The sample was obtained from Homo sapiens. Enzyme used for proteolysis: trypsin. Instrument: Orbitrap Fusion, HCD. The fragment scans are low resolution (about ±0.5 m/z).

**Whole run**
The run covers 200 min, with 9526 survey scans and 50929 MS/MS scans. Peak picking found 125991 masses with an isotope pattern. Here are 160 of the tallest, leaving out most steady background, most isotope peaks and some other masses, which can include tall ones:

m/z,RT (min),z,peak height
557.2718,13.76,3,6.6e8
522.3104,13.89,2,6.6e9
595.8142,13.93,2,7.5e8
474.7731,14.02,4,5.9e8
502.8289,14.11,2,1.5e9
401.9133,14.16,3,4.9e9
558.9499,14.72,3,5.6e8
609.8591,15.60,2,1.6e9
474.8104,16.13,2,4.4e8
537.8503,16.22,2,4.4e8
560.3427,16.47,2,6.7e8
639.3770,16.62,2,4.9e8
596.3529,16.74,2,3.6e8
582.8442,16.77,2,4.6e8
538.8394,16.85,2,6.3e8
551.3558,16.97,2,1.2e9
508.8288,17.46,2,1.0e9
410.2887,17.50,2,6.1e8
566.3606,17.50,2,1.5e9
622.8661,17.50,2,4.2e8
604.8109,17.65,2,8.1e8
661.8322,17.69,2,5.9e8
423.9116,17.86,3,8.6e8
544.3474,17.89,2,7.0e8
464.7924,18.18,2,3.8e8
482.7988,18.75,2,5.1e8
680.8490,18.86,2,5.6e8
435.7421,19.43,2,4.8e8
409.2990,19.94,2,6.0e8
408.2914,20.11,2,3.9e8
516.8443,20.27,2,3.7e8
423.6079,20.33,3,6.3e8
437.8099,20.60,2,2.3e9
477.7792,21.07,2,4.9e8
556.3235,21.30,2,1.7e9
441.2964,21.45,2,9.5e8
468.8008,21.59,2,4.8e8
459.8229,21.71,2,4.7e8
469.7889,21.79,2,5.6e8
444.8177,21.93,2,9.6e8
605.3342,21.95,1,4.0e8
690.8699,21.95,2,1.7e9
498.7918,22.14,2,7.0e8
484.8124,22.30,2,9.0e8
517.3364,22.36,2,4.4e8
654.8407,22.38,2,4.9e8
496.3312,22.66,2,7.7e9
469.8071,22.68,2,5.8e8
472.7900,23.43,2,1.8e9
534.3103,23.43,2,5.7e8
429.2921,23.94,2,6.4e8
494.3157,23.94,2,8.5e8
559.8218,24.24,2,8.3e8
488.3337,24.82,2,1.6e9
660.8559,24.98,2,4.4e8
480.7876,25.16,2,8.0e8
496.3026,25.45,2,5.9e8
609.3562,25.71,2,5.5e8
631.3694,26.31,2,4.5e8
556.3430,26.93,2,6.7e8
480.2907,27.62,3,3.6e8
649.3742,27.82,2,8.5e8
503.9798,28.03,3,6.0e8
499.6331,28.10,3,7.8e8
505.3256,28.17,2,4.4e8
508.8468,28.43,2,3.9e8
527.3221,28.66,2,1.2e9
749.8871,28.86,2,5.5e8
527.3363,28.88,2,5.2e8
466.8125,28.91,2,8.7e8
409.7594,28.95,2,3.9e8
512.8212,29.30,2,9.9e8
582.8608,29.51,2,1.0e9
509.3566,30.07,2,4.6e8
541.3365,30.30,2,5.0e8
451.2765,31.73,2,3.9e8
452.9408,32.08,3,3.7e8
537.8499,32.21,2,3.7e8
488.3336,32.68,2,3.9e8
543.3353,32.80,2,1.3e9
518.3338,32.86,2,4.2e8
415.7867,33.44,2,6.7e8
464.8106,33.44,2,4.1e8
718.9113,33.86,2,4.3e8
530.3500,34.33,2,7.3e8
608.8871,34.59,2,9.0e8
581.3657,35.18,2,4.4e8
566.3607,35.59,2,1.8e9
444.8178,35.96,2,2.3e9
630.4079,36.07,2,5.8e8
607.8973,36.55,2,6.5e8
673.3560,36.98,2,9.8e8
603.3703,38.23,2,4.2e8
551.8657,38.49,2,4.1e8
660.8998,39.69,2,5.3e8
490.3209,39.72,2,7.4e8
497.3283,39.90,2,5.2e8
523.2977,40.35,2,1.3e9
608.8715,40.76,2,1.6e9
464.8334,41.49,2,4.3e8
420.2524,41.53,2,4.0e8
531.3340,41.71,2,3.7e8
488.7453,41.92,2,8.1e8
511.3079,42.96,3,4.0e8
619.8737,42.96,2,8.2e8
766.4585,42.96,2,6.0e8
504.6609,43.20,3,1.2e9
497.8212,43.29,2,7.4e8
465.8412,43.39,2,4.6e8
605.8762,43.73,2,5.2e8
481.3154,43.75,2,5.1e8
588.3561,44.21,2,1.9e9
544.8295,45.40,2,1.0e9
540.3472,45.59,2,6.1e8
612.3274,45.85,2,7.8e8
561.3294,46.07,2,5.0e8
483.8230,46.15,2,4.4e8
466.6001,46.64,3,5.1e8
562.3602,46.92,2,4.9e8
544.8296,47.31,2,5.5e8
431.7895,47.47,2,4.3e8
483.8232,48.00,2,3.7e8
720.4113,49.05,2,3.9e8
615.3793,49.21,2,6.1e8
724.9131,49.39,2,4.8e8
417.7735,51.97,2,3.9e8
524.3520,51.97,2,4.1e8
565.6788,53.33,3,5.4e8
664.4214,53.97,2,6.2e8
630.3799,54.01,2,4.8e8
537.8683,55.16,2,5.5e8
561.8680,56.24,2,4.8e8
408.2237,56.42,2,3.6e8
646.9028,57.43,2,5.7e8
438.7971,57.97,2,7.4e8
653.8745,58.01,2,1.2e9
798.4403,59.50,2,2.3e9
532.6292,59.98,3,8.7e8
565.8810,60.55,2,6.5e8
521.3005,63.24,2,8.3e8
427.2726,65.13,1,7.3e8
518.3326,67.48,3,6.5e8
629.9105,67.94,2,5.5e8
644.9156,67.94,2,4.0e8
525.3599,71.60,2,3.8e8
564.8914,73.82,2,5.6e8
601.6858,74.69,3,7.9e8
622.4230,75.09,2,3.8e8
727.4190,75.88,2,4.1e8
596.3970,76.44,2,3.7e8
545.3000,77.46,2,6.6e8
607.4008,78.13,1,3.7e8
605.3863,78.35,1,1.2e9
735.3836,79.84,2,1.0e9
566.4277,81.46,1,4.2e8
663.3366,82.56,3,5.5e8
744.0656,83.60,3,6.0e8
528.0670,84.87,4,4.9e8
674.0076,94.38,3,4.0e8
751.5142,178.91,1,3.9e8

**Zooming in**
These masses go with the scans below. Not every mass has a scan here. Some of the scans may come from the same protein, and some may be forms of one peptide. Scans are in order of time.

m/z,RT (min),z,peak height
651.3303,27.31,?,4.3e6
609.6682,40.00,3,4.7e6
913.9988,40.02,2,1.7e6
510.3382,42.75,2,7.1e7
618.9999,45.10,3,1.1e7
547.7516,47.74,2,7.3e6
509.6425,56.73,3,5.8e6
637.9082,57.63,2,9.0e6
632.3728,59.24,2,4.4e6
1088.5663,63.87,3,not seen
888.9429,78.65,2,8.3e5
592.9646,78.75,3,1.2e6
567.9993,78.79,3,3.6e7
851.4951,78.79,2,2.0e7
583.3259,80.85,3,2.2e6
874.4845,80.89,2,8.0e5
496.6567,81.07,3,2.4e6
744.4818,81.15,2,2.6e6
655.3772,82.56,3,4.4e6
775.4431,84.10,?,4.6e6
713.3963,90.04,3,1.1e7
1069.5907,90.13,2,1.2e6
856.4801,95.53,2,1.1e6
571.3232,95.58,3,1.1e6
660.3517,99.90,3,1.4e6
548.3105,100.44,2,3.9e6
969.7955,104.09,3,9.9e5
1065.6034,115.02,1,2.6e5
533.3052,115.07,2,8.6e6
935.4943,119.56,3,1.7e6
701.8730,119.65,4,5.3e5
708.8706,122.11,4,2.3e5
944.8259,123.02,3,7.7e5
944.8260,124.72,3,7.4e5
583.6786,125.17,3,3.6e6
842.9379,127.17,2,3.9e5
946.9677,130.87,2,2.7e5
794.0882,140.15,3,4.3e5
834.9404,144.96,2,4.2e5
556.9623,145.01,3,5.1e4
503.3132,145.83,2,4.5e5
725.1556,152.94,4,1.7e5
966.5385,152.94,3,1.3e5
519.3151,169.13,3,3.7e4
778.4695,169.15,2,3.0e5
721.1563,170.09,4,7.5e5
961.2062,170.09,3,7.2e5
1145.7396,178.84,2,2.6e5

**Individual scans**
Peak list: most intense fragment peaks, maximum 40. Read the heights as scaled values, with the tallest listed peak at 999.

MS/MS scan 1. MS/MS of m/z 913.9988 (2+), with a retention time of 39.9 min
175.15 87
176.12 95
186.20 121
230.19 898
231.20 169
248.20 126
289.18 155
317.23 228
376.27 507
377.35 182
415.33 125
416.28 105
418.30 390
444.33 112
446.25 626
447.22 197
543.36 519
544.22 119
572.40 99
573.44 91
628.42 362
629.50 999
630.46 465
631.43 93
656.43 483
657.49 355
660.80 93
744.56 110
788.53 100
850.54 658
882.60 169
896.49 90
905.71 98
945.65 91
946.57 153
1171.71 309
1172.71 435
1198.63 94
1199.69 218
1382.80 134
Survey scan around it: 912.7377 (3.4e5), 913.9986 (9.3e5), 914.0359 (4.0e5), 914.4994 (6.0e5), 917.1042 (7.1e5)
Marked peaks: 376.27 (y1); 572.40 (y3); 629.50 (y4); 744.56 (y5); 945.65 (y7); 1171.71 (y9); 317.23 (b1); 446.25 (b2); 543.36 (b3); 656.43 (b4); 882.60 (b6); 1198.63 (b9); 289.18 (a1); 418.30 (a2); 628.42 (a4); 377.35 (y1 M+1); 447.22 (b2 M+1); 544.22 (b3 M+1); 630.46 (y4 M+1)
First choice: [TMT6plex]-SEPIPESNDGPVK[TMT6plex]
Conf.: very high, 99%
Runners-up: none close

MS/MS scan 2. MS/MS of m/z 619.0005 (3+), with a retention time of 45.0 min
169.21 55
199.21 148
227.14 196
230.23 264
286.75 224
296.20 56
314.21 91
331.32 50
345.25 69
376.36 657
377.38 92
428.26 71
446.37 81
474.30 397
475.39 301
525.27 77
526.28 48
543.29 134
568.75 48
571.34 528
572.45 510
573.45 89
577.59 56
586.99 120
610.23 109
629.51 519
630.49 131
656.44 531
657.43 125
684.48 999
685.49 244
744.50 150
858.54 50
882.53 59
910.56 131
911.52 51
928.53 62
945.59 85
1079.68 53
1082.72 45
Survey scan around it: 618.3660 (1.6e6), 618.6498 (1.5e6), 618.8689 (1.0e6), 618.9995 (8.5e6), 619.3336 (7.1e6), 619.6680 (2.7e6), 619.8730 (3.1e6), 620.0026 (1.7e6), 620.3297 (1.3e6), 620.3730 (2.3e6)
Relative to scan 1, the neutral mass is about 28.00 Da heavier. The peaks in common include that scan's y1, y3, y4, y5 and y7. Moved by the same mass: that scan's b1 to 345.25, b2 to 474.30, b3 to 571.34, b4 to 684.48, b6 to 910.56.
Marked peaks: 376.36 (y1); 475.39 (y2); 572.45 (y3); 629.51 (y4); 744.50 (y5); 858.54 (y6); 945.59 (y7); 345.25 (b1); 474.30 (b2); 571.34 (b3); 684.48 (b4); 910.56 (b6); 928.53 (y7-NH3); 577.59 (y9-H2O^2); 446.37 (a2); 543.29 (a3); 656.44 (a4); 377.38 (y1 M+1); 573.45 (y3 M+1); 630.49 (y4 M+1); 685.49 (b4 M+1); 911.52 (b6 M+1)
First choice: [TMT6plex]-S[Formyl]EPIPESNDGPVK[TMT6plex]
Conf.: low, 50%
Runners-up: [TMT6plex]-SEPIPES[Formyl]NDGPVK[TMT6plex] [very low, 30%]
The peaks do not settle the modification site.

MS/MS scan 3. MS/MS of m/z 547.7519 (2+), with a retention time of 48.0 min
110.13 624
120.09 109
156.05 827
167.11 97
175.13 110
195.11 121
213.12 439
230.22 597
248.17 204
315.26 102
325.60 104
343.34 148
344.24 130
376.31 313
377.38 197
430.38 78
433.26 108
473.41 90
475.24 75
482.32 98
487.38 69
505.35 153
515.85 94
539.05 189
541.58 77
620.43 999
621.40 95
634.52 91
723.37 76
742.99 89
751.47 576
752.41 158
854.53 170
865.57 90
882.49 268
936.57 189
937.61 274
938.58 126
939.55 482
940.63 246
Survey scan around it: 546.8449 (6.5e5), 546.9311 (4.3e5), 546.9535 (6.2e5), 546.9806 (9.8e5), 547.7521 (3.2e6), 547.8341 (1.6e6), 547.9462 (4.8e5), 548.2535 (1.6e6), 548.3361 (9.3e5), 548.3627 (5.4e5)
Marked peaks: 156.05 (y1); 213.12 (y2); 344.24 (y3); 475.24 (y4); 505.35 (b2); 620.43 (b3); 751.47 (b4); 882.49 (b5); 939.55 (b6); 195.11 (y2-H2O); 487.38 (b2-H2O); 723.37 (a4); 854.53 (a5); 539.05 (precursor-H2O^2); 110.13 (imm H); 120.09 (imm F); 621.40 (b3 M+1); 752.41 (b4 M+1); 940.63 (b6 M+1)
First choice: [TMT6plex]-FQDMMGH
Conf.: very high, 99%
Runners-up: none close

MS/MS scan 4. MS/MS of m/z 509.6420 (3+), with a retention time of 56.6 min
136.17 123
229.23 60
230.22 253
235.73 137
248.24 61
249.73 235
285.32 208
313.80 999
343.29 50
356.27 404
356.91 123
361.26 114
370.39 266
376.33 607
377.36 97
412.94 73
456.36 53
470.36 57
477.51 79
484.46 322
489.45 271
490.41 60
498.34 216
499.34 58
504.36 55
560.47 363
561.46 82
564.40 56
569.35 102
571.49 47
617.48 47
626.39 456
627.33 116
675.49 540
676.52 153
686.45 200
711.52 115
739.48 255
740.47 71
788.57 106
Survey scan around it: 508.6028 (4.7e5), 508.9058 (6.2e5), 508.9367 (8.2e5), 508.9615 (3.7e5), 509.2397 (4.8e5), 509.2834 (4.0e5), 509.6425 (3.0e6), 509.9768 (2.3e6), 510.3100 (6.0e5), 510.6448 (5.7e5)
Marked peaks: 376.33 (y1); 489.45 (y2); 560.47 (y3); 675.49 (y4); 788.57 (y5); 361.26 (b1); 498.34 (b2); 249.73 (b2^2); 569.35 (b3); 285.32 (b3^2); 626.39 (b4); 313.80 (b4^2); 739.48 (b5); 370.39 (b5^2); 484.46 (b7^2); 470.36 (a2); 377.36 (y1 M+1); 490.41 (y2 M+1); 499.34 (b2 M+1); 561.46 (y3 M+1); 627.33 (b4 M+1); 676.52 (y4 M+1); 740.47 (b5 M+1)
First choice: [TMT6plex]-MHAGLIDAIK[TMT6plex]
Conf.: very high, 99%
Runners-up: none close

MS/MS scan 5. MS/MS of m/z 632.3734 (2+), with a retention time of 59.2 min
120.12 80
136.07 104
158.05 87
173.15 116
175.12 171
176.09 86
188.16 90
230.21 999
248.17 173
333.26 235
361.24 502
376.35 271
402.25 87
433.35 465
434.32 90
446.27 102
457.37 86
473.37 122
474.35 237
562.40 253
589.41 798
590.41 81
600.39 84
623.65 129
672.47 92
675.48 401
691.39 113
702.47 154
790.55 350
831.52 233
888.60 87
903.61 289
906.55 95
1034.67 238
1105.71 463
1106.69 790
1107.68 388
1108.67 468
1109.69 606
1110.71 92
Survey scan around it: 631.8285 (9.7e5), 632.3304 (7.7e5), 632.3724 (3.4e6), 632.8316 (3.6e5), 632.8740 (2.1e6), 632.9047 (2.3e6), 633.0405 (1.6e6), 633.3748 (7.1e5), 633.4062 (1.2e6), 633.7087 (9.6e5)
Marked peaks: 376.35 (y1); 433.35 (y2); 562.40 (y3); 675.48 (y4); 790.55 (y5); 903.61 (y6); 361.24 (b1); 474.35 (b2); 589.41 (b3); 702.47 (b4); 831.52 (b5); 888.60 (b6); 457.37 (b2-NH3); 333.26 (a1); 446.27 (a2); 623.65 (precursor-H2O^2); 434.32 (y2 M+1); 590.41 (b3 M+1)
First choice: [TMT6plex]-MIDIEGK[TMT6plex]
Conf.: very high, 99%
Runners-up: none close

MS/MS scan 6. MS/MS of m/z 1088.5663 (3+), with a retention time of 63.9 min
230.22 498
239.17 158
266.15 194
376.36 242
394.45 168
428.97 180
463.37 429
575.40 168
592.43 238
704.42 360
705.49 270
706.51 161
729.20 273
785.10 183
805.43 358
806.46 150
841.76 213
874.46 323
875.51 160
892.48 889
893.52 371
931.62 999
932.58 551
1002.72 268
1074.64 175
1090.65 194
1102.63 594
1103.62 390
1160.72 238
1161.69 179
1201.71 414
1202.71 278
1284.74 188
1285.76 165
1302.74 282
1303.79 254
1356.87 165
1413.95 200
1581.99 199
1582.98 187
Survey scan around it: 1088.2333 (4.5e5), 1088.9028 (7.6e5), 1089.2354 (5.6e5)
Marked peaks: 376.36 (y1); 463.37 (y2); 592.43 (y3); 705.49 (y4); 931.62 (y6); 1160.72 (y9); 1356.87 (y11); 1413.95 (y12); 1581.99 (y14); 575.40 (b3); 704.42 (b4); 805.43 (b5); 892.48 (b6); 1102.63 (b8); 1201.71 (b9); 1302.74 (b10); 841.76 (b13^2); 874.46 (b6-H2O); 1284.74 (b10-H2O); 1074.64 (a8); 1002.72 (y7 or b17^2); 706.51 (y4 M+1); 806.46 (b5 M+1); 875.51 (b6-H2O M+1); 893.52 (b6 M+1); 932.58 (y6 M+1); 1103.62 (b8 M+1); 1161.69 (y9 M+1); 1202.71 (b9 M+1); 1285.76 (b10-H2O M+1); 1303.79 (b10 M+1); 1582.98 (y14 M+1)
First choice: [TMT6plex]-SEEETSPLVTHQNPAGPVASAPELESK[TMT6plex] with an M+1 precursor
Conf.: high, 85%
Runners-up: none close

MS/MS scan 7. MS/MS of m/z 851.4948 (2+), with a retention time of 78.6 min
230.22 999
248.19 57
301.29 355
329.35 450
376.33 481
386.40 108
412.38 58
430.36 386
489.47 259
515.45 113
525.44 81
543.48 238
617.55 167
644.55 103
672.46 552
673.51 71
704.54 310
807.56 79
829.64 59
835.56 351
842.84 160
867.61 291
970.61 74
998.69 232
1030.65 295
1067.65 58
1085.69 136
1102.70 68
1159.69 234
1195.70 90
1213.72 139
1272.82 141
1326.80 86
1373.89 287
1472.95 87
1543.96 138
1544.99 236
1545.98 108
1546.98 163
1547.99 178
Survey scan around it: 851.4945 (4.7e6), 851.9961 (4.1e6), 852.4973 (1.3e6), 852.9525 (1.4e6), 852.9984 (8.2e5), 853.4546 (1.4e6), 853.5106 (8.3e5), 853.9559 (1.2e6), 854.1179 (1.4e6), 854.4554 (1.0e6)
Marked peaks: 376.33 (y1); 489.47 (y2); 617.55 (y3); 704.54 (y4); 867.61 (y5); 1030.65 (y6); 1159.69 (y7); 1272.82 (y8); 1373.89 (y9); 329.35 (b1); 430.36 (b2); 543.48 (b3); 672.46 (b4); 835.56 (b5); 998.69 (b6); 1085.69 (b7); 1213.72 (b8); 1326.80 (b9); 412.38 (b2-H2O); 525.44 (b3-H2O); 1067.65 (b7-H2O); 1195.70 (b8-H2O); 301.29 (a1); 515.45 (a3); 644.55 (a4); 807.56 (a5); 970.61 (a6); 842.84 (precursor-H2O^2); 673.51 (b4 M+1)
First choice: [TMT6plex]-VTIEYYSQLK[TMT6plex]
Conf.: very high, 99%
Runners-up: none close

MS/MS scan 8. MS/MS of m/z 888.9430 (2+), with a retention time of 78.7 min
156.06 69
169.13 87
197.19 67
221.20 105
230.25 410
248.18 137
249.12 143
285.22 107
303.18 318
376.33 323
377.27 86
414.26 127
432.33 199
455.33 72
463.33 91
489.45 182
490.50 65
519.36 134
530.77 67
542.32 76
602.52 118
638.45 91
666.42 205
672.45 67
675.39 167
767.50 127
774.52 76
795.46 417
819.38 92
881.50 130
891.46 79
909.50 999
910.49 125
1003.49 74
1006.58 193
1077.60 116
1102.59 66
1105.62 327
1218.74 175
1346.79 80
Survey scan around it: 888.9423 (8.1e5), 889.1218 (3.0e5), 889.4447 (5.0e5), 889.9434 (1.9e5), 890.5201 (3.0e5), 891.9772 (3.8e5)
Marked peaks: 303.18 (y2); 672.45 (y5); 432.33 (b2); 519.36 (b3); 666.42 (b4); 795.46 (b5); 909.50 (b6); 1006.58 (b7); 1105.62 (b8); 1218.74 (b9); 1346.79 (b10); 285.22 (y2-H2O); 542.32 (y4-NH3); 891.46 (b6-H2O); 638.45 (a4); 767.50 (a5); 881.50 (a6); 1077.60 (a8); 414.26 (b2-H2O or y3-NH3); 910.49 (b6 M+1)
First choice: [TMT6plex]-SDSFENPVLQQHF
Conf.: very high, 99%
Runners-up: none close

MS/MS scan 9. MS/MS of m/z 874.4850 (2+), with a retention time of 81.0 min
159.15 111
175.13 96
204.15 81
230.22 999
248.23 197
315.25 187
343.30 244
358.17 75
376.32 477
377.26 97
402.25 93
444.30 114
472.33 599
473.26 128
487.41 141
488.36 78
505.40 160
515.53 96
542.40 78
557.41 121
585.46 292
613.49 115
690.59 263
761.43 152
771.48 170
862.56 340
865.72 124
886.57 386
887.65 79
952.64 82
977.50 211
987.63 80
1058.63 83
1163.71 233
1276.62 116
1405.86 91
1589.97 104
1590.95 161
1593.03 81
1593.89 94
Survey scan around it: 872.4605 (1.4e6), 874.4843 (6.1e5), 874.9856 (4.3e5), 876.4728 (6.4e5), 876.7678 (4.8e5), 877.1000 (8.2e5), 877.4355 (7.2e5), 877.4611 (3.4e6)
Marked peaks: 376.32 (y1); 505.40 (y2); 690.59 (y4); 761.43 (y5); 862.56 (y6); 977.50 (y7); 1163.71 (y8); 1276.62 (y9); 1405.86 (y10); 343.30 (b1); 472.33 (b2); 585.46 (b3); 771.48 (b4); 886.57 (b5); 987.63 (b6); 1058.63 (b7); 358.17 (y1-H2O); 487.41 (y2-H2O); 315.25 (a1); 444.30 (a2); 557.41 (a3); 865.72 (precursor-H2O^2); 159.15 (imm W); 377.26 (y1 M+1); 473.26 (b2 M+1); 887.65 (b5 M+1)
First choice: [TMT6plex]-LEIWDTAGQEK[TMT6plex]
Conf.: very high, 99%
Runners-up: none close

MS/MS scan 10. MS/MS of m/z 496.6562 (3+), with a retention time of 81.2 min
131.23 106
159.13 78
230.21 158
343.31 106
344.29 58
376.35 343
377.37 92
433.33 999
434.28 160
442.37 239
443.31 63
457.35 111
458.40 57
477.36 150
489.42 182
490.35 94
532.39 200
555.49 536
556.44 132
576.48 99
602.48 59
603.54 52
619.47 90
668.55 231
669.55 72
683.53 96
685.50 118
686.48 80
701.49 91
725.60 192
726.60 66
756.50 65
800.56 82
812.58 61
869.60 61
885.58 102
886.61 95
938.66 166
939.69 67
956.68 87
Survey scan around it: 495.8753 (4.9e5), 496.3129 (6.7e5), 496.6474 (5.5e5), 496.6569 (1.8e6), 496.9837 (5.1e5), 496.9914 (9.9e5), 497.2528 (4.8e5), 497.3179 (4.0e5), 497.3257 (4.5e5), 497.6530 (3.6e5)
Marked peaks: 376.35 (y1); 433.33 (y2); 532.39 (y3); 619.47 (y4); 343.31 (b1); 442.37 (b2); 555.49 (b3); 668.55 (b4); 725.60 (b5); 812.58 (b6); 869.60 (b7); 956.68 (b8); 602.48 (y4-NH3); 938.66 (b8-H2O); 377.37 (y1 M+1); 434.28 (y2 M+1); 443.31 (b2 M+1); 556.44 (b3 M+1); 669.55 (b4 M+1); 726.60 (b5 M+1); 939.69 (b8-H2O M+1)
First choice: [TMT6plex]-LVLLGSGSVGK[TMT6plex]
Conf.: very high, 99%
Runners-up: none close

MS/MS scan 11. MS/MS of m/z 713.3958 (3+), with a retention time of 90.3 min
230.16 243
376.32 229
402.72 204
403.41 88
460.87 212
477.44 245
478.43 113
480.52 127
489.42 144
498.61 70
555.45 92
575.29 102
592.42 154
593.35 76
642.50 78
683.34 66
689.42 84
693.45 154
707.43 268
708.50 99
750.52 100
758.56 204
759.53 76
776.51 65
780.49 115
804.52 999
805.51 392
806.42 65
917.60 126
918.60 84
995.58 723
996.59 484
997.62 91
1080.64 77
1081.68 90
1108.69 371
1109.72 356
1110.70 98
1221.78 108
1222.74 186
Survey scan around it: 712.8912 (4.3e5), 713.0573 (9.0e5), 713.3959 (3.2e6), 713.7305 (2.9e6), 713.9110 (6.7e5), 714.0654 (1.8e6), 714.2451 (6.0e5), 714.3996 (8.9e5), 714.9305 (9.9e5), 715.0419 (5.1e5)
Marked peaks: 376.32 (y1); 477.44 (y2); 707.43 (y4); 804.52 (y5); 402.72 (y5^2); 917.60 (y6); 693.45 (b4); 780.49 (b5); 995.58 (b8); 498.61 (b8^2); 1108.69 (b9); 1221.78 (b10); 689.42 (y4-H2O); 489.42 (b8-H2O^2); 1080.64 (a9); 575.29 (b3-NH3 or y3-NH3); 592.42 (y3 or b3); 708.50 (y4 M+1); 805.51 (y5 M+1); 918.60 (y6 M+1); 996.59 (b8 M+1)
First choice: [TMT6plex]-TFNTSTGGLLLPS[Formyl]DTK[TMT6plex]
Conf.: high, 85%
Runners-up: none close

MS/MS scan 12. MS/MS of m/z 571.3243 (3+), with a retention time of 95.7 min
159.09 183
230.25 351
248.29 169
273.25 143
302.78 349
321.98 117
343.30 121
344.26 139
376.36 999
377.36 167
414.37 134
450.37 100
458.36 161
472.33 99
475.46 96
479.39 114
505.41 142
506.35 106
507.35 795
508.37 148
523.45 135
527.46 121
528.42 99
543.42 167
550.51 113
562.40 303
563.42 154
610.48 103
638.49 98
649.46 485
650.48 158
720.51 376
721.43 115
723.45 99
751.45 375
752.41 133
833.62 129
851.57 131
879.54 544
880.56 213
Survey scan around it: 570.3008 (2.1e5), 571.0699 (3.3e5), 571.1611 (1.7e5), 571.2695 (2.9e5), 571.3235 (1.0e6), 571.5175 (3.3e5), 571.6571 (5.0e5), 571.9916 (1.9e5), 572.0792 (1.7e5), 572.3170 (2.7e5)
Marked peaks: 376.36 (y1); 562.40 (y2); 649.46 (y3); 720.51 (y4); 833.62 (y5); 344.26 (b1); 507.35 (b2); 302.78 (b3^2); 751.45 (b4); 879.54 (b5); 472.33 (y6-H2O^2); 523.45 (b7-H2O^2); 479.39 (a2); 723.45 (a4); 159.09 (imm W); 377.36 (y1 M+1); 508.37 (b2 M+1); 650.48 (y3 M+1); 721.43 (y4 M+1); 752.41 (b4 M+1); 880.56 (b5 M+1)
First choice: [TMT6plex]-NYPFQIASWK[TMT6plex]
Conf.: very high, 99%
Runners-up: none close

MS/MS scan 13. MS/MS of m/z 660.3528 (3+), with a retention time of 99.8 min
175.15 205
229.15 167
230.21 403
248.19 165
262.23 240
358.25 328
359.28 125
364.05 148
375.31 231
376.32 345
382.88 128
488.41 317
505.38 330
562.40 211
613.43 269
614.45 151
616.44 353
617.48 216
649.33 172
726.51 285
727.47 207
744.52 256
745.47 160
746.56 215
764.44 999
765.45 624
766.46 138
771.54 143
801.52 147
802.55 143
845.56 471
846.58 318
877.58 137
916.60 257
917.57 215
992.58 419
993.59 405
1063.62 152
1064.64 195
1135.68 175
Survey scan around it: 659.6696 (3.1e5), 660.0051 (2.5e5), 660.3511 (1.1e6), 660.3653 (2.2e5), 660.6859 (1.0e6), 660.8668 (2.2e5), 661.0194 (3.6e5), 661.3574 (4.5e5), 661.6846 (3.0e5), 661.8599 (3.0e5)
Marked peaks: 175.15 (y1); 262.23 (y2); 375.31 (y3); 488.41 (y4); 616.44 (y5); 744.52 (y6); 845.56 (y7); 916.60 (y8); 358.25 (b1); 505.38 (b2); 562.40 (b3); 649.33 (b4); 764.44 (b5); 382.88 (b5^2); 877.58 (b6); 992.58 (b7); 1063.62 (b8); 746.56 (b12^2); 726.51 (y6-H2O); 745.47 (y6 M+1); 765.45 (b5 M+1); 846.58 (y7 M+1)
First choice: [TMT6plex]-QFGSDLDAATQQLLSR
Conf.: very high, 99%
Runners-up: none close

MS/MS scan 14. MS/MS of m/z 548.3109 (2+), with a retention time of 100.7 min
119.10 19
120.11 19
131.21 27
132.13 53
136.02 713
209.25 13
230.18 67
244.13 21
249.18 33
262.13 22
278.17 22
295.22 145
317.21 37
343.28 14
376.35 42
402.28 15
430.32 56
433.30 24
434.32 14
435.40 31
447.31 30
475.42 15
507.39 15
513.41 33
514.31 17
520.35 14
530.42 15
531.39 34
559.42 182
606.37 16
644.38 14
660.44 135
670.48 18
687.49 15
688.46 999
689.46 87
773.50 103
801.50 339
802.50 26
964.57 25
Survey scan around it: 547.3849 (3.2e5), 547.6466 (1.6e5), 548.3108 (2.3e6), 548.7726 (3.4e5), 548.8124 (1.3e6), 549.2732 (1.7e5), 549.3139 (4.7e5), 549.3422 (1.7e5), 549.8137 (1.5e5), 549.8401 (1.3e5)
Marked peaks: 132.13 (y1); 295.22 (y2); 317.21 (b1); 430.32 (b2); 559.42 (b3); 688.46 (b4); 801.50 (b5); 964.57 (b6); 278.17 (y2-NH3); 531.39 (a3); 660.44 (a4); 773.50 (a5); 136.02 (imm Y); 689.46 (b4 M+1); 802.50 (b5 M+1)
First choice: [TMT6plex]-SLEEIYL
Conf.: high, 85%
Runners-up: [TMT6plex]-SIEELYL [very low, 5%]; [TMT6plex]-SLEEIYI [very low, 5%]
The I/L forms fit the peaks equally well.

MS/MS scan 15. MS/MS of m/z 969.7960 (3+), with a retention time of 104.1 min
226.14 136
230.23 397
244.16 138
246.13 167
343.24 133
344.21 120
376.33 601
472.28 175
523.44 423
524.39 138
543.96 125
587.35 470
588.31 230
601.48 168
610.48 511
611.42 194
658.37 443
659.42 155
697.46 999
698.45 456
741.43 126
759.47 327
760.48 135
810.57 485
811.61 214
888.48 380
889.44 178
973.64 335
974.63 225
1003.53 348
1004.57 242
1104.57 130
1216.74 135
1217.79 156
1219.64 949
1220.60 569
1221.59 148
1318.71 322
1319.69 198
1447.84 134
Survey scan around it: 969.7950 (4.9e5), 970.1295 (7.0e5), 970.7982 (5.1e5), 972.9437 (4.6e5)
Marked peaks: 376.33 (y1); 523.44 (y2); 610.48 (y3); 697.46 (y4); 810.57 (y5); 973.64 (y6); 1216.74 (y8); 472.28 (b2); 587.35 (b3); 658.37 (b4); 759.47 (b5); 888.48 (b6); 1003.53 (b7); 1104.57 (b8); 1219.64 (b9); 1318.71 (b10); 741.43 (b5-H2O); 524.39 (y2 M+1); 588.31 (b3 M+1); 611.42 (y3 M+1); 659.42 (b4 M+1); 698.45 (y4 M+1); 760.48 (b5 M+1); 811.61 (y5 M+1); 889.44 (b6 M+1); 974.63 (y6 M+1); 1004.57 (b7 M+1); 1220.60 (b9 M+1); 1319.69 (b10 M+1)
First choice: [TMT6plex]-NQDATEDTDVQNMNEYLSSFK[TMT6plex]
Conf.: very high, 99%
Runners-up: none close

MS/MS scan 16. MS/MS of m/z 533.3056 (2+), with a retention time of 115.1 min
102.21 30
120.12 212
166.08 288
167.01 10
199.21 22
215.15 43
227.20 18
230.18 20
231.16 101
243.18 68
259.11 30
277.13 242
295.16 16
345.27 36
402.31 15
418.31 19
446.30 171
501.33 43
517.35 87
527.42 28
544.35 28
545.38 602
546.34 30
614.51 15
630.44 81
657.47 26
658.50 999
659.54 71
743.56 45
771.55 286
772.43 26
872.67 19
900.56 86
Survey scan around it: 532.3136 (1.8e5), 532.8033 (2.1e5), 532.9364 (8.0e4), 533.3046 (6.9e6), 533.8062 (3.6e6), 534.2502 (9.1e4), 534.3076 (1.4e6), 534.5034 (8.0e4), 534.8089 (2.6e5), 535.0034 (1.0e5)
Marked peaks: 166.08 (y1); 295.16 (y2); 345.27 (b1); 446.30 (b2); 545.38 (b3); 658.50 (b4); 771.55 (b5); 900.56 (b6); 277.13 (y2-H2O); 527.42 (b3-H2O); 418.31 (a2); 517.35 (a3); 630.44 (a4); 743.56 (a5); 120.12 (imm F); 546.34 (b3 M+1); 659.54 (b4 M+1); 772.43 (b5 M+1)
First choice: [TMT6plex]-DTVLLEF
Conf.: very high, 99%
Runners-up: none close

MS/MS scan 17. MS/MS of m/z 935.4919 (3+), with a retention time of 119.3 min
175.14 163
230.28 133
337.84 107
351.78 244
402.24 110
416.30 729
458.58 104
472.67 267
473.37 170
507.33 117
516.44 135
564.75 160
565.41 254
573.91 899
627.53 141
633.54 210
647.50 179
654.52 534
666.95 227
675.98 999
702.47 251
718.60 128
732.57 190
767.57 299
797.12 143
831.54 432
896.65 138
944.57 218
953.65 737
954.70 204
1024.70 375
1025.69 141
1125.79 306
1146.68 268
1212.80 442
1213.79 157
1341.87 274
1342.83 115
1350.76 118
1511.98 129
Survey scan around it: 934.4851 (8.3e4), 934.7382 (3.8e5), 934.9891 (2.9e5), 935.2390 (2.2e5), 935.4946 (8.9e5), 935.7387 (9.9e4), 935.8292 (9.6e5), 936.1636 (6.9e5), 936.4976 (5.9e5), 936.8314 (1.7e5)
Marked peaks: 175.14 (y1); 458.58 (y4); 654.52 (y6); 767.57 (y7); 896.65 (y8); 953.65 (y9); 1024.70 (y10); 1125.79 (y11); 1212.80 (y12); 1341.87 (y13); 1511.98 (y15); 565.41 (b3); 702.47 (b4); 351.78 (b4^2); 831.54 (b5); 416.30 (b5^2); 944.57 (b6); 516.44 (b7^2); 1146.68 (b8); 573.91 (b8^2); 647.50 (b9^2); 1350.76 (b10); 675.98 (b10^2); 732.57 (b11^2); 797.12 (b12^2); 954.70 (y9 M+1); 1025.69 (y10 M+1); 1213.79 (y12 M+1); 1342.83 (y13 M+1)
First choice: [TMT6plex]-TFSHELSDFGLESTAGEIPVVAIR
Conf.: very high, 99%
Runners-up: none close

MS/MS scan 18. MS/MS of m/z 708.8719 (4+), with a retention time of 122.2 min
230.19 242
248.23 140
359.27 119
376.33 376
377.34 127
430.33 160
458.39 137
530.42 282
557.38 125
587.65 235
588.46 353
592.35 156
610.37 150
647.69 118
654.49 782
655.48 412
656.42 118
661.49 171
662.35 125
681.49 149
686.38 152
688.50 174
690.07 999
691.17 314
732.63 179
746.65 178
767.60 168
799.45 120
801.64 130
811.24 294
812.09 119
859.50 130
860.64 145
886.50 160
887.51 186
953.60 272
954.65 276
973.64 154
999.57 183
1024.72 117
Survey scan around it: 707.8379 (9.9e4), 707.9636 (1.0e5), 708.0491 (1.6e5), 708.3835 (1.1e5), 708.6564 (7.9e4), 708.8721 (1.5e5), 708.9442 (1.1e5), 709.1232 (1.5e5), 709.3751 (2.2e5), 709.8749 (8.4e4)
Against scan 17, the neutral mass is about 28.00 Da heavier. The peaks in common include scan 17's y4, y6, y7, y9 and y10. Shifted by that mass, divided by the ion's charge: scan 17's b5 to 859.50, b5^2 to 430.33, b7^2 to 530.42, b9^2 to 661.49, b10^2 to 690.07.
Marked peaks: 359.27 (y3); 458.39 (y4); 557.38 (y5); 654.49 (y6); 767.60 (y7); 953.60 (y9); 1024.72 (y10); 887.51 (y17^2); 859.50 (b5); 430.33 (b5^2); 530.42 (b7^2); 661.49 (b9^2); 690.07 (b10^2); 746.65 (b11^2); 811.24 (b12^2); 655.48 (y6 M+1)
First choice: [TMT6plex]-TFS[Formyl]HELSDFGLESTAGEIPVVAIR
Conf.: low, 55%
Runners-up: [TMT6plex]-T[Formyl]FSHELSDFGLESTAGEIPVVAIR [very low, 25%]
The peaks do not settle the modification site.

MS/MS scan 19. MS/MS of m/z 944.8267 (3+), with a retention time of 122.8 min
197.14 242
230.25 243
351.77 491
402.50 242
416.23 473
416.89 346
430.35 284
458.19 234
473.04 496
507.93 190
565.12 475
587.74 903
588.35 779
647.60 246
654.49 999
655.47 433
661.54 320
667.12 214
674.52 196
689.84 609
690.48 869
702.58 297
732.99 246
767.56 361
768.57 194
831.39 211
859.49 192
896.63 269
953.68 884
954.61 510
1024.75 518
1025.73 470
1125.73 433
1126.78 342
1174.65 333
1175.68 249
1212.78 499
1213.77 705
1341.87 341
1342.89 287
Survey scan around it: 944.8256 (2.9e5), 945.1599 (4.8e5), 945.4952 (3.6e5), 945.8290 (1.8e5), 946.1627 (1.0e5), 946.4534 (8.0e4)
Compared with scan 17, the neutral mass is about 28.00 Da heavier. Recurring here: that scan's y6, y7, y8, y9, y10, y11, y12 and y13. Moved by the same mass, divided by the ion's charge: scan 17's b8 to 1174.65, b8^2 to 587.74, b9^2 to 661.54, b10^2 to 689.84.
Marked peaks: 654.49 (y6); 767.56 (y7); 896.63 (y8); 953.68 (y9); 1024.75 (y10); 1125.73 (y11); 1212.78 (y12); 1341.87 (y13); 702.58 (b4); 351.77 (b4^2); 831.39 (b5); 416.23 (b5^2); 473.04 (b6^2); 1174.65 (b8); 587.74 (b8^2); 661.54 (b9^2); 689.84 (b10^2); 674.52 (a4); 655.47 (y6 M+1); 768.57 (y7 M+1); 954.61 (y9 M+1); 1126.78 (y11 M+1); 1175.68 (b8 M+1); 1342.89 (y13 M+1)
First choice: [TMT6plex]-TFSHELS[Formyl]DFGLESTAGEIPVVAIR
Conf.: high, 85%
Runners-up: none close

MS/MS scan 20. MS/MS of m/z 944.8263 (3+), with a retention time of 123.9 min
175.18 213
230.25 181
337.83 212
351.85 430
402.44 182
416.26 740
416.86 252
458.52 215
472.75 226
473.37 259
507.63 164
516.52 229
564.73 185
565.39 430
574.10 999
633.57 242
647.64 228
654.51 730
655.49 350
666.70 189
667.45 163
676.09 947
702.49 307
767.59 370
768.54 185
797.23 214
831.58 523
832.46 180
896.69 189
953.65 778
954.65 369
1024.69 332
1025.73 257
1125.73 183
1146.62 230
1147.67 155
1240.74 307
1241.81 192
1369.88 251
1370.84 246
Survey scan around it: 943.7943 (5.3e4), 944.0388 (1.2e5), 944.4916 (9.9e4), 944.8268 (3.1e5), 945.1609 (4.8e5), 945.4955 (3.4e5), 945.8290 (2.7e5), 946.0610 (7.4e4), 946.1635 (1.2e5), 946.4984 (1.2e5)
Same precursor as scan 19. A modification may sit on another residue here, which would move the fragments between the two sites. Recurring here: scan 19's b5^2, b6^2, y6, y7, y8, y9, y10 and y11.
Marked peaks: 175.18 (y1); 458.52 (y4); 654.51 (y6); 767.59 (y7); 896.69 (y8); 953.65 (y9); 1024.69 (y10); 1125.73 (y11); 1240.74 (y12); 1369.88 (y13); 565.39 (b3); 702.49 (b4); 351.85 (b4^2); 831.58 (b5); 416.26 (b5^2); 472.75 (b6^2); 516.52 (b7^2); 1146.62 (b8); 574.10 (b8^2); 647.64 (b9^2); 676.09 (b10^2); 797.23 (b12^2); 655.49 (y6 M+1); 768.54 (y7 M+1); 832.46 (b5 M+1); 954.65 (y9 M+1); 1025.73 (y10 M+1); 1147.67 (b8 M+1); 1241.81 (y12 M+1); 1370.84 (y13 M+1)
First choice: [TMT6plex]-TFSHELSDFGLES[Formyl]TAGEIPVVAIR
Conf.: moderate, 80%
Runners-up: [TMT6plex]-TFSHELSDFGLEST[Formyl]AGEIPVVAIR [very low, 5%]
The peaks do not settle the modification site.

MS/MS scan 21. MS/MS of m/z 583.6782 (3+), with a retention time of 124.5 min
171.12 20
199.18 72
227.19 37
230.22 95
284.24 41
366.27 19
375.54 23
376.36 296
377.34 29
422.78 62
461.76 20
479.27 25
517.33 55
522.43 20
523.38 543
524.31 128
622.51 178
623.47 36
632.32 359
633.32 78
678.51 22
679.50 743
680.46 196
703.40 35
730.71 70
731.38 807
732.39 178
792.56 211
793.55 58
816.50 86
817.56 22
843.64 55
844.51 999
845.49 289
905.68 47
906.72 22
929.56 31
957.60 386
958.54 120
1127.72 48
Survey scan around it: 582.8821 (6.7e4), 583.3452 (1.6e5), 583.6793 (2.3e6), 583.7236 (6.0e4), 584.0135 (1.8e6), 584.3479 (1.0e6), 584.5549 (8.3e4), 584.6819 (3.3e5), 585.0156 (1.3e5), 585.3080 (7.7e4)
Marked peaks: 376.36 (y1); 523.38 (y2); 622.51 (y3); 679.50 (y4); 792.56 (y5); 905.68 (y6); 517.33 (b3); 632.32 (b4); 731.38 (b5); 844.51 (b6); 422.78 (b6^2); 957.60 (b7); 479.27 (b7^2); 1127.72 (b9); 678.51 (b11-H2O^2); 816.50 (a6); 377.34 (y1 M+1); 524.31 (y2 M+1); 623.47 (y3 M+1); 633.32 (b4 M+1); 680.46 (y4 M+1); 732.39 (b5 M+1); 793.55 (y5 M+1); 845.49 (b6 M+1); 906.72 (y6 M+1); 958.54 (b7 M+1)
First choice: [TMT6plex]-DGDDVIIIGVFK[TMT6plex]
Conf.: very high, 99%
Runners-up: none close

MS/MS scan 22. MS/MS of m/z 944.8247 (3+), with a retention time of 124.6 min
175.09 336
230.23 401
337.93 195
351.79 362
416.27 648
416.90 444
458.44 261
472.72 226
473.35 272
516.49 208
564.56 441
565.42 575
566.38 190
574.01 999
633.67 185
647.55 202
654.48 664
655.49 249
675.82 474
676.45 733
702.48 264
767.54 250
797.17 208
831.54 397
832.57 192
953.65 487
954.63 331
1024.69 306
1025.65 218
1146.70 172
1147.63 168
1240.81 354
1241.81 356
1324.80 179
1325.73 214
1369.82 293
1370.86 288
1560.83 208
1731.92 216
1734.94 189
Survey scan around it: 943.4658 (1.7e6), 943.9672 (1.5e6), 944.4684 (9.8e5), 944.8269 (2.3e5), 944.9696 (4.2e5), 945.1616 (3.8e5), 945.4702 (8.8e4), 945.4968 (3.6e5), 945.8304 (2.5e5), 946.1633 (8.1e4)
The same precursor as scan 19, but 2 min later. A modification may sit on another residue here, which would move the fragments between the two sites. Shared peaks include that scan's b4^2, b5, b5^2, b6^2, y6, y7, y9 and y10.
Marked peaks: 175.09 (y1); 458.44 (y4); 654.48 (y6); 767.54 (y7); 953.65 (y9); 1024.69 (y10); 1240.81 (y12); 1369.82 (y13); 565.42 (b3); 702.48 (b4); 351.79 (b4^2); 831.54 (b5); 416.27 (b5^2); 472.72 (b6^2); 516.49 (b7^2); 1146.70 (b8); 574.01 (b8^2); 647.55 (b9^2); 675.82 (b10^2); 797.17 (b12^2); 566.38 (b3 M+1); 655.49 (y6 M+1); 832.57 (b5 M+1); 954.63 (y9 M+1); 1025.65 (y10 M+1); 1370.86 (y13 M+1)
First choice: [TMT6plex]-TFSHELSDFGLES[Formyl]TAGEIPVVAIR
Conf.: low, 60%
Runners-up: [TMT6plex]-TFSHELSDFGLEST[Formyl]AGEIPVVAIR [very low, 30%]
The peaks do not settle the modification site.

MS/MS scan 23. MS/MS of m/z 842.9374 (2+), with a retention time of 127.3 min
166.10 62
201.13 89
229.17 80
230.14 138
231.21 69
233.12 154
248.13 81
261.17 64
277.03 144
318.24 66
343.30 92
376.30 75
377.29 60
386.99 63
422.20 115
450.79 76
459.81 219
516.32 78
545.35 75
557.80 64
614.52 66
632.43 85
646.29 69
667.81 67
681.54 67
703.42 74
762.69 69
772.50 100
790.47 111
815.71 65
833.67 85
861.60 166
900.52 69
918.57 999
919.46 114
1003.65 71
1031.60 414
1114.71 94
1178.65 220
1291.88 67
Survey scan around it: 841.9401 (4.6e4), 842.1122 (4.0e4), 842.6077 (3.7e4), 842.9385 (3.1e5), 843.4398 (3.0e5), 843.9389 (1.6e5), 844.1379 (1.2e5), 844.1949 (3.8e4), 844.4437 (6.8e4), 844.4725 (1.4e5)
Marked peaks: 166.10 (y1); 343.30 (b1); 545.35 (b3); 646.29 (b4); 703.42 (b5); 790.47 (b6); 861.60 (b7); 918.57 (b8); 1031.60 (b9); 1178.65 (b10); 1291.88 (b11); 376.30 (y3-H2O); 772.50 (b6-H2O); 900.52 (b8-H2O); 1003.65 (a9); 919.46 (b8 M+1)
First choice: [TMT6plex]-ISDTGSAGLM[Oxidation]LVEF
Conf.: very high, 99%
Runners-up: none close

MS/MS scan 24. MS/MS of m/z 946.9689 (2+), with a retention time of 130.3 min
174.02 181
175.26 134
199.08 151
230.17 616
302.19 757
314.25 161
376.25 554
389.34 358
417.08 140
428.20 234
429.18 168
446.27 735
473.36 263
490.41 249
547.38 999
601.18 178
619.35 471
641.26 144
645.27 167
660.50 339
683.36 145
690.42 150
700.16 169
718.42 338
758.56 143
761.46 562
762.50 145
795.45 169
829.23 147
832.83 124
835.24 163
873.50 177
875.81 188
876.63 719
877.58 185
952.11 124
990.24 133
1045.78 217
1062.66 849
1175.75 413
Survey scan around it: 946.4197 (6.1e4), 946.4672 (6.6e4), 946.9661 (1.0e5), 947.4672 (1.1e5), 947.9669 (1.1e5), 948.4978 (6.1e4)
Marked peaks: 376.25 (y1); 490.41 (y2); 547.38 (y3); 660.50 (y4); 761.46 (y5); 876.63 (y6); 1062.66 (y7); 1175.75 (y8); 174.02 (b1); 302.19 (b2); 389.34 (b3); 619.35 (b5); 718.42 (b6); 473.36 (y2-NH3); 601.18 (b5-H2O); 700.16 (b6-H2O); 690.42 (a6); 762.50 (y5 M+1); 877.58 (y6 M+1)
First choice: [Acetyl]-MQSDDVIWDTLGNK[TMT6plex]
Conf.: very high, 99%
Runners-up: none close

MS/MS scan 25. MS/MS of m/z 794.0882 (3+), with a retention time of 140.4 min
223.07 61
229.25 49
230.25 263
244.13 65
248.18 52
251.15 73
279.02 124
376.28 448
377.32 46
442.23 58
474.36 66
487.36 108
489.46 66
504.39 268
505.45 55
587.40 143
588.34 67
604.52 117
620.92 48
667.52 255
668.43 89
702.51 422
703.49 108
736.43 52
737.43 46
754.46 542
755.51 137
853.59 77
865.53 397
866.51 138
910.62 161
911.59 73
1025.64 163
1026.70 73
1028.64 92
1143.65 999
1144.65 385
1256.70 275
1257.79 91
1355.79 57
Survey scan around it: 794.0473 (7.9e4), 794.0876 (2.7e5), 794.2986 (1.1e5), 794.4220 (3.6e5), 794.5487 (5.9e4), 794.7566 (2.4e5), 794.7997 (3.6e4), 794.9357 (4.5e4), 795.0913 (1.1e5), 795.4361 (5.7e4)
Marked peaks: 376.28 (y1); 504.39 (y2); 667.52 (y3); 754.46 (y4); 853.59 (y5); 910.62 (y6); 1025.64 (y7); 474.36 (b2); 587.40 (b3); 702.51 (b4); 865.53 (b5); 1028.64 (b6); 1143.65 (b7); 1256.70 (b8); 1355.79 (b9); 487.36 (y2-NH3); 377.32 (y1 M+1); 505.45 (y2 M+1); 588.34 (b3 M+1); 668.43 (y3 M+1); 703.49 (b4 M+1); 755.51 (y4 M+1); 866.51 (b5 M+1); 911.59 (y6 M+1); 1026.70 (y7 M+1); 1144.65 (b7 M+1); 1257.79 (b8 M+1)
First choice: [TMT6plex]-PFLDYYDLVDGVSYQK[TMT6plex]
Conf.: very high, 99%
Runners-up: none close

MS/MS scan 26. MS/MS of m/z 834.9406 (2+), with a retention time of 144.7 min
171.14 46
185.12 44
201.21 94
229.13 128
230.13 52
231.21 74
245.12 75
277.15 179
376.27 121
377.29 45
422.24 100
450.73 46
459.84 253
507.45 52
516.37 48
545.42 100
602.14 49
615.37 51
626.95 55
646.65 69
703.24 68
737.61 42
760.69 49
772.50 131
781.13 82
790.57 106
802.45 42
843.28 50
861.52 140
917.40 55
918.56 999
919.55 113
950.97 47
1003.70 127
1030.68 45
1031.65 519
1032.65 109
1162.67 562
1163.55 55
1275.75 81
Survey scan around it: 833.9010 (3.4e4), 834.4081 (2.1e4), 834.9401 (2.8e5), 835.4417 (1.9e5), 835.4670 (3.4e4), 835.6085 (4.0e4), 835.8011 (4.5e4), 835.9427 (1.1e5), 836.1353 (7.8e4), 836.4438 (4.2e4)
Against scan 23, this peptide measures about 15.99 Da lighter. The peaks in common include that scan's b3, b6, b7, b8 and b9. Moved by the same mass: scan 23's b10 to 1162.67, b11 to 1275.75.
Marked peaks: 507.45 (y4); 545.42 (b3); 790.57 (b6); 861.52 (b7); 918.56 (b8); 1031.65 (b9); 1162.67 (b10); 1275.75 (b11); 277.15 (y2-H2O); 376.27 (y3-H2O); 772.50 (b6-H2O); 1003.70 (a9); 919.55 (b8 M+1); 1032.65 (b9 M+1); 1163.55 (b10 M+1)
First choice: [TMT6plex]-ISDTGSAGLMLVEF
Conf.: very high, 99%
Runners-up: none close

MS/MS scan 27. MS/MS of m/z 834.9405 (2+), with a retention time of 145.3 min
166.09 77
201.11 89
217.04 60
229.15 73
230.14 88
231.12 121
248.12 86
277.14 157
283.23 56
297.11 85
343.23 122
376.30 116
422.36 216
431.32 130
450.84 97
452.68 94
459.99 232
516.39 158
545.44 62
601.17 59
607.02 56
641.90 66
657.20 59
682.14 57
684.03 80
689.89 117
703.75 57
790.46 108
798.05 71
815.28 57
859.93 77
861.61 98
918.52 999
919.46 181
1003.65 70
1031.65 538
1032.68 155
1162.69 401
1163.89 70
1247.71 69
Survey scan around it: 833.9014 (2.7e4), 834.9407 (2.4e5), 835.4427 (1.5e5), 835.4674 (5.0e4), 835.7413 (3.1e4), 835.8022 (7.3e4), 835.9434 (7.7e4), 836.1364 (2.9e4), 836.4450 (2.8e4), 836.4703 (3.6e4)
The same precursor as scan 26. The peaks in common include that scan's b3, b6, b7, b8, b9 and b10.
Marked peaks: 166.09 (y1); 343.23 (b1); 545.44 (b3); 790.46 (b6); 861.61 (b7); 918.52 (b8); 1031.65 (b9); 1162.69 (b10); 277.14 (y2-H2O); 376.30 (y3-H2O); 1003.65 (a9); 1247.71 (a11); 919.46 (b8 M+1); 1032.68 (b9 M+1)
First choice: [TMT6plex]-ISDTGSAGLMLVEF
Conf.: very high, 99%
Runners-up: none close

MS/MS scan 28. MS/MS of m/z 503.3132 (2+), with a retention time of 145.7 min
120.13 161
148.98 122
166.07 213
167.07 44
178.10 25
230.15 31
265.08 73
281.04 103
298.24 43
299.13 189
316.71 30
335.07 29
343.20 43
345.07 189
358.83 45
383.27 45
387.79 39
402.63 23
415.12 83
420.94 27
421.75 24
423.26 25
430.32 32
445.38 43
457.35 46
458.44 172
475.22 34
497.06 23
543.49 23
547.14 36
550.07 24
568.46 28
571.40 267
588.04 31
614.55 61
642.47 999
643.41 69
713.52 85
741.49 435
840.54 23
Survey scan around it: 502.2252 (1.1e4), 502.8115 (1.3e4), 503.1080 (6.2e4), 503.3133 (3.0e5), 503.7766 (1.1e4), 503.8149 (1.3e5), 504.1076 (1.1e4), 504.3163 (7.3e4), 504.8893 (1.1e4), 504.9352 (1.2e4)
Marked peaks: 166.07 (y1); 265.08 (y2); 345.07 (b1); 458.44 (b2); 571.40 (b3); 642.47 (b4); 741.49 (b5); 840.54 (b6); 148.98 (y1-NH3); 430.32 (a2); 543.49 (a3); 713.52 (a5); 120.13 (imm F)
First choice: [TMT6plex]-DLLAVVF
Conf.: very high, 99%
Runners-up: none close

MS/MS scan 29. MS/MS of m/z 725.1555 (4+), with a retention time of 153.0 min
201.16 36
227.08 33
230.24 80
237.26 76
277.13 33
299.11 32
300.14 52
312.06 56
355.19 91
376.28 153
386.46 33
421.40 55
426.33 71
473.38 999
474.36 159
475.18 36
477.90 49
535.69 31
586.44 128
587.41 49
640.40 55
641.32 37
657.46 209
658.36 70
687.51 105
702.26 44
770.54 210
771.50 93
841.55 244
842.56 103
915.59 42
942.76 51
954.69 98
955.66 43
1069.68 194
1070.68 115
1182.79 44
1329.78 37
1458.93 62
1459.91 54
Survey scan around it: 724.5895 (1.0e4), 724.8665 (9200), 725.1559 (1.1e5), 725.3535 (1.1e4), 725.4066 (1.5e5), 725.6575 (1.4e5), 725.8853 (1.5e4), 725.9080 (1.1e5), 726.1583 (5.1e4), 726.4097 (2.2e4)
Marked peaks: 376.28 (y1); 473.38 (y2); 237.26 (y2^2); 687.51 (y4); 915.59 (y6); 657.46 (b4); 770.54 (b5); 841.55 (b6); 421.40 (b6^2); 954.69 (b7); 477.90 (b7^2); 1069.68 (b8); 1182.79 (b9); 1329.78 (b10); 1458.93 (b11); 942.76 (b15^2); 640.40 (b4-NH3); 586.44 (y3 or b3); 474.36 (y2 M+1); 658.36 (b4 M+1); 771.50 (b5 M+1); 842.56 (b6 M+1); 955.66 (b7 M+1); 1070.68 (b8 M+1); 1459.91 (b11 M+1)
First choice: [TMT6plex]-NLEALALDLM[Oxidation]EPEQAVDLTLPK[TMT6plex]
Conf.: very high, 99%
Runners-up: none close

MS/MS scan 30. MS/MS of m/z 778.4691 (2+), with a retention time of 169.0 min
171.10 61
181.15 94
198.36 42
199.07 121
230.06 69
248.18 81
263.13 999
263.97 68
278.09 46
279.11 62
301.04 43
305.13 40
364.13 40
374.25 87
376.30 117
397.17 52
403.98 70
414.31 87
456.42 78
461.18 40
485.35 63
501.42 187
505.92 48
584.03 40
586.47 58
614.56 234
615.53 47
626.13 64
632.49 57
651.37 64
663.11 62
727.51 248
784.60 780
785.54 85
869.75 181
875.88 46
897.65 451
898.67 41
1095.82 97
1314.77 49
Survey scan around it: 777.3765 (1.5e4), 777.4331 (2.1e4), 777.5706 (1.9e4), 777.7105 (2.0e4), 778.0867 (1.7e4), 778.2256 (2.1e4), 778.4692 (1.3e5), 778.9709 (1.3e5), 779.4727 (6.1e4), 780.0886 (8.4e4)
Marked peaks: 263.13 (y2); 364.13 (y3); 461.18 (y4); 414.31 (b2); 501.42 (b3); 614.56 (b4); 727.51 (b5); 784.60 (b6); 897.65 (b7); 1095.82 (b9); 586.47 (a4); 869.75 (a7); 615.53 (b4 M+1); 785.54 (b6 M+1); 898.67 (b7 M+1)
First choice: [TMT6plex]-ALSLLGLPTPTPF
Conf.: very high, 99%
Runners-up: none close

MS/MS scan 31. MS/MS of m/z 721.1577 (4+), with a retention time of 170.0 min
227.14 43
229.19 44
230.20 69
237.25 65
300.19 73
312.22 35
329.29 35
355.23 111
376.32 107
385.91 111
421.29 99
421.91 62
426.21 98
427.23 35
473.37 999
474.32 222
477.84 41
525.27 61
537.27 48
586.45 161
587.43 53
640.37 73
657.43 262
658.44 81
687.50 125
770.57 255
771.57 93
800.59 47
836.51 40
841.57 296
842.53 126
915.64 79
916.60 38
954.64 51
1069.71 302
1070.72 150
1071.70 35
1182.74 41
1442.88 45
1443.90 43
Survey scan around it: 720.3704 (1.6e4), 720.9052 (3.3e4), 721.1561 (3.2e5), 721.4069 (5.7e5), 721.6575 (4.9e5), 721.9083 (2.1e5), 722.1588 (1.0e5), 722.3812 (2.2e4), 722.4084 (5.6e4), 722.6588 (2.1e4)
Compared with scan 29, this peptide measures about 15.99 Da lighter. Recurring here: that scan's b7^2, b8, b9, y1, y2, y2^2, y4 and y6. Shifted by that mass: scan 29's b11 to 1442.88.
Marked peaks: 376.32 (y1); 473.37 (y2); 237.25 (y2^2); 586.45 (y3); 687.50 (y4); 800.59 (y5); 915.64 (y6); 229.19 (b2^2); 657.43 (b4); 329.29 (b4^2); 385.91 (b5^2); 841.57 (b6); 421.29 (b6^2); 954.64 (b7); 477.84 (b7^2); 1069.71 (b8); 1182.74 (b9); 1442.88 (b11); 640.37 (b4-NH3); 770.57 (b5 or b12^2); 474.32 (y2 M+1); 587.43 (y3 M+1); 658.44 (b4 M+1); 842.53 (b6 M+1); 916.60 (y6 M+1); 1070.72 (b8 M+1); 1443.90 (b11 M+1)
First choice: [TMT6plex]-NLEALALDLMEPEQAVDLTLPK[TMT6plex]
Conf.: very high, 99%
Runners-up: none close

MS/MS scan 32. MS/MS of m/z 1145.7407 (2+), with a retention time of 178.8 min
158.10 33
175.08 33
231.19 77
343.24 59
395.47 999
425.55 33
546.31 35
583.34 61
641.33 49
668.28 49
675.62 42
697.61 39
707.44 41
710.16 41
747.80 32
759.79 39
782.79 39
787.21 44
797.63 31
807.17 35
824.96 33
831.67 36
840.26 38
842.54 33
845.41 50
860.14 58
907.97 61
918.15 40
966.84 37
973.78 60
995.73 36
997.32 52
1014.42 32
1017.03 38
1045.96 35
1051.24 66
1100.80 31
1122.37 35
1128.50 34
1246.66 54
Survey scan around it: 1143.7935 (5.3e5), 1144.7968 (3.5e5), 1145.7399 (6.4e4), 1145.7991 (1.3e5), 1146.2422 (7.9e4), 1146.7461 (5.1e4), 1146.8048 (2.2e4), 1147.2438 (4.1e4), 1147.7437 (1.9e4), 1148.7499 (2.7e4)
Marked peaks: no assignments
First choice: no reliable match

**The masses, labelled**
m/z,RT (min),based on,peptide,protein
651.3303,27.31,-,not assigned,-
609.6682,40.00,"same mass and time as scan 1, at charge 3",[TMT6plex]-SEPIPESNDGPVK[TMT6plex],PDIA3
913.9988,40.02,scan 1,[TMT6plex]-SEPIPESNDGPVK[TMT6plex],PDIA3
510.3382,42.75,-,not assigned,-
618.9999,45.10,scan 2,[TMT6plex]-S[Formyl]EPIPESNDGPVK[TMT6plex] (uncertain),"PDIA3, if the peptide is right"
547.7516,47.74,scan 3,[TMT6plex]-FQDMMGH,XRCC6
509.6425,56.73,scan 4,[TMT6plex]-MHAGLIDAIK[TMT6plex],TOR1A
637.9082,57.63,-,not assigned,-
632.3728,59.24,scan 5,[TMT6plex]-MIDIEGK[TMT6plex],GEMIN5
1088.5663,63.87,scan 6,[TMT6plex]-SEEETSPLVTHQNPAGPVASAPELESK[TMT6plex] with an M+1 precursor,SLC1A4
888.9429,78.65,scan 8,[TMT6plex]-SDSFENPVLQQHF,XRCC6
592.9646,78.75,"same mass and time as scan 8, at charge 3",[TMT6plex]-SDSFENPVLQQHF,XRCC6
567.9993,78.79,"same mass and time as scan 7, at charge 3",[TMT6plex]-VTIEYYSQLK[TMT6plex],ALDH9A1
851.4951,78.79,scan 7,[TMT6plex]-VTIEYYSQLK[TMT6plex],ALDH9A1
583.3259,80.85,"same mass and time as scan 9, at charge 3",[TMT6plex]-LEIWDTAGQEK[TMT6plex],RAB17
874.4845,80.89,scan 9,[TMT6plex]-LEIWDTAGQEK[TMT6plex],RAB17
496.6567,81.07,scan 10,[TMT6plex]-LVLLGSGSVGK[TMT6plex],RAB17
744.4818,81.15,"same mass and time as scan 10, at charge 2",[TMT6plex]-LVLLGSGSVGK[TMT6plex],RAB17
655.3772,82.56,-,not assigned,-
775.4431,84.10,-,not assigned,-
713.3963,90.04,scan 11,[TMT6plex]-TFNTSTGGLLLPS[Formyl]DTK[TMT6plex],XRCC6
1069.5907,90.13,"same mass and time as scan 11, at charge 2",[TMT6plex]-TFNTSTGGLLLPS[Formyl]DTK[TMT6plex],XRCC6
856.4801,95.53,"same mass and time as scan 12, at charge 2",[TMT6plex]-NYPFQIASWK[TMT6plex],ALDH9A1
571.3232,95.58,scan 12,[TMT6plex]-NYPFQIASWK[TMT6plex],ALDH9A1
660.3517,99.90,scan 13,[TMT6plex]-QFGSDLDAATQQLLSR,ATP5F1A
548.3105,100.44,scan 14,[TMT6plex]-SLEEIYL,RPS2 (or a close relative)
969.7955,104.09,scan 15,[TMT6plex]-NQDATEDTDVQNMNEYLSSFK[TMT6plex],CHD3
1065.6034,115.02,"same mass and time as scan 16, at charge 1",[TMT6plex]-DTVLLEF,PDIA4
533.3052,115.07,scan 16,[TMT6plex]-DTVLLEF,PDIA4
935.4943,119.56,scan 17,[TMT6plex]-TFSHELSDFGLESTAGEIPVVAIR,PDIA3
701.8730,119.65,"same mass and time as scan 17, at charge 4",[TMT6plex]-TFSHELSDFGLESTAGEIPVVAIR,PDIA3
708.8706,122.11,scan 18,[TMT6plex]-TFS[Formyl]HELSDFGLESTAGEIPVVAIR (site uncertain),PDIA3
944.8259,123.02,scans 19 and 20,[TMT6plex]-TFSHELS[Formyl]DFGLESTAGEIPVVAIR,PDIA3
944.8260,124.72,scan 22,[TMT6plex]-TFSHELSDFGLES[Formyl]TAGEIPVVAIR (site uncertain),PDIA3
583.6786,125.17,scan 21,[TMT6plex]-DGDDVIIIGVFK[TMT6plex],PDIA4
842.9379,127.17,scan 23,[TMT6plex]-ISDTGSAGLM[Oxidation]LVEF,PDIA3
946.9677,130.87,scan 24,[Acetyl]-MQSDDVIWDTLGNK[TMT6plex],MAK16
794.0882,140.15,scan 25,[TMT6plex]-PFLDYYDLVDGVSYQK[TMT6plex],TOR1A
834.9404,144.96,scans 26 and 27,[TMT6plex]-ISDTGSAGLMLVEF,PDIA3
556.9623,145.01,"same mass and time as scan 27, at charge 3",[TMT6plex]-ISDTGSAGLMLVEF,PDIA3
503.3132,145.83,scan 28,[TMT6plex]-DLLAVVF,XRCC6
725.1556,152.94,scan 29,[TMT6plex]-NLEALALDLM[Oxidation]EPEQAVDLTLPK[TMT6plex],XRCC6
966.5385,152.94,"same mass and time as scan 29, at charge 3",[TMT6plex]-NLEALALDLM[Oxidation]EPEQAVDLTLPK[TMT6plex],XRCC6
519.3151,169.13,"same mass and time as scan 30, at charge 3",[TMT6plex]-ALSLLGLPTPTPF,MBOAT7
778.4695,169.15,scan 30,[TMT6plex]-ALSLLGLPTPTPF,MBOAT7
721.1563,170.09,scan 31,[TMT6plex]-NLEALALDLMEPEQAVDLTLPK[TMT6plex],XRCC6
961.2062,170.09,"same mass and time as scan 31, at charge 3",[TMT6plex]-NLEALALDLMEPEQAVDLTLPK[TMT6plex],XRCC6
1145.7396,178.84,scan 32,not assigned,-

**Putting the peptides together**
- Scans 1, 17, 18, 19, 20, 22, 23, 26 and 27: 3 peptides of Protein disulfide-isomerase A3 (PDIA3, P30101). These scans cover residues 39-52, 306-329 and 367-379 of its 505 residues. Scan 2 may belong here too.
- Scans 3, 8, 11, 28, 29 and 31: 5 peptides of X-ray repair cross-complementing protein 6 (XRCC6, P12956). These scans cover residues 81-87, 131-137, 302-317, 475-487 and 489-510 of its 609 residues.
- Scans 4 and 25: 2 peptides of Torsin-1A (TOR1A, O14656). These scans cover residues 175-200 of its 332 residues.
- Scans 7 and 12: 2 peptides of 4-trimethylaminobutyraldehyde dehydrogenase (ALDH9A1, P49189). These scans cover residues 157-166 and 472-481 of its 494 residues.
- Scans 9 and 10: 2 peptides of Ras-related protein Rab-17 (RAB17, Q9H0T7). These scans cover residues 22-32 and 69-79 of its 212 residues.
- Scans 16 and 21: 2 peptides of Protein disulfide-isomerase A4 (PDIA4, P13667). These scans cover residues 80-86 and 302-313 of its 645 residues.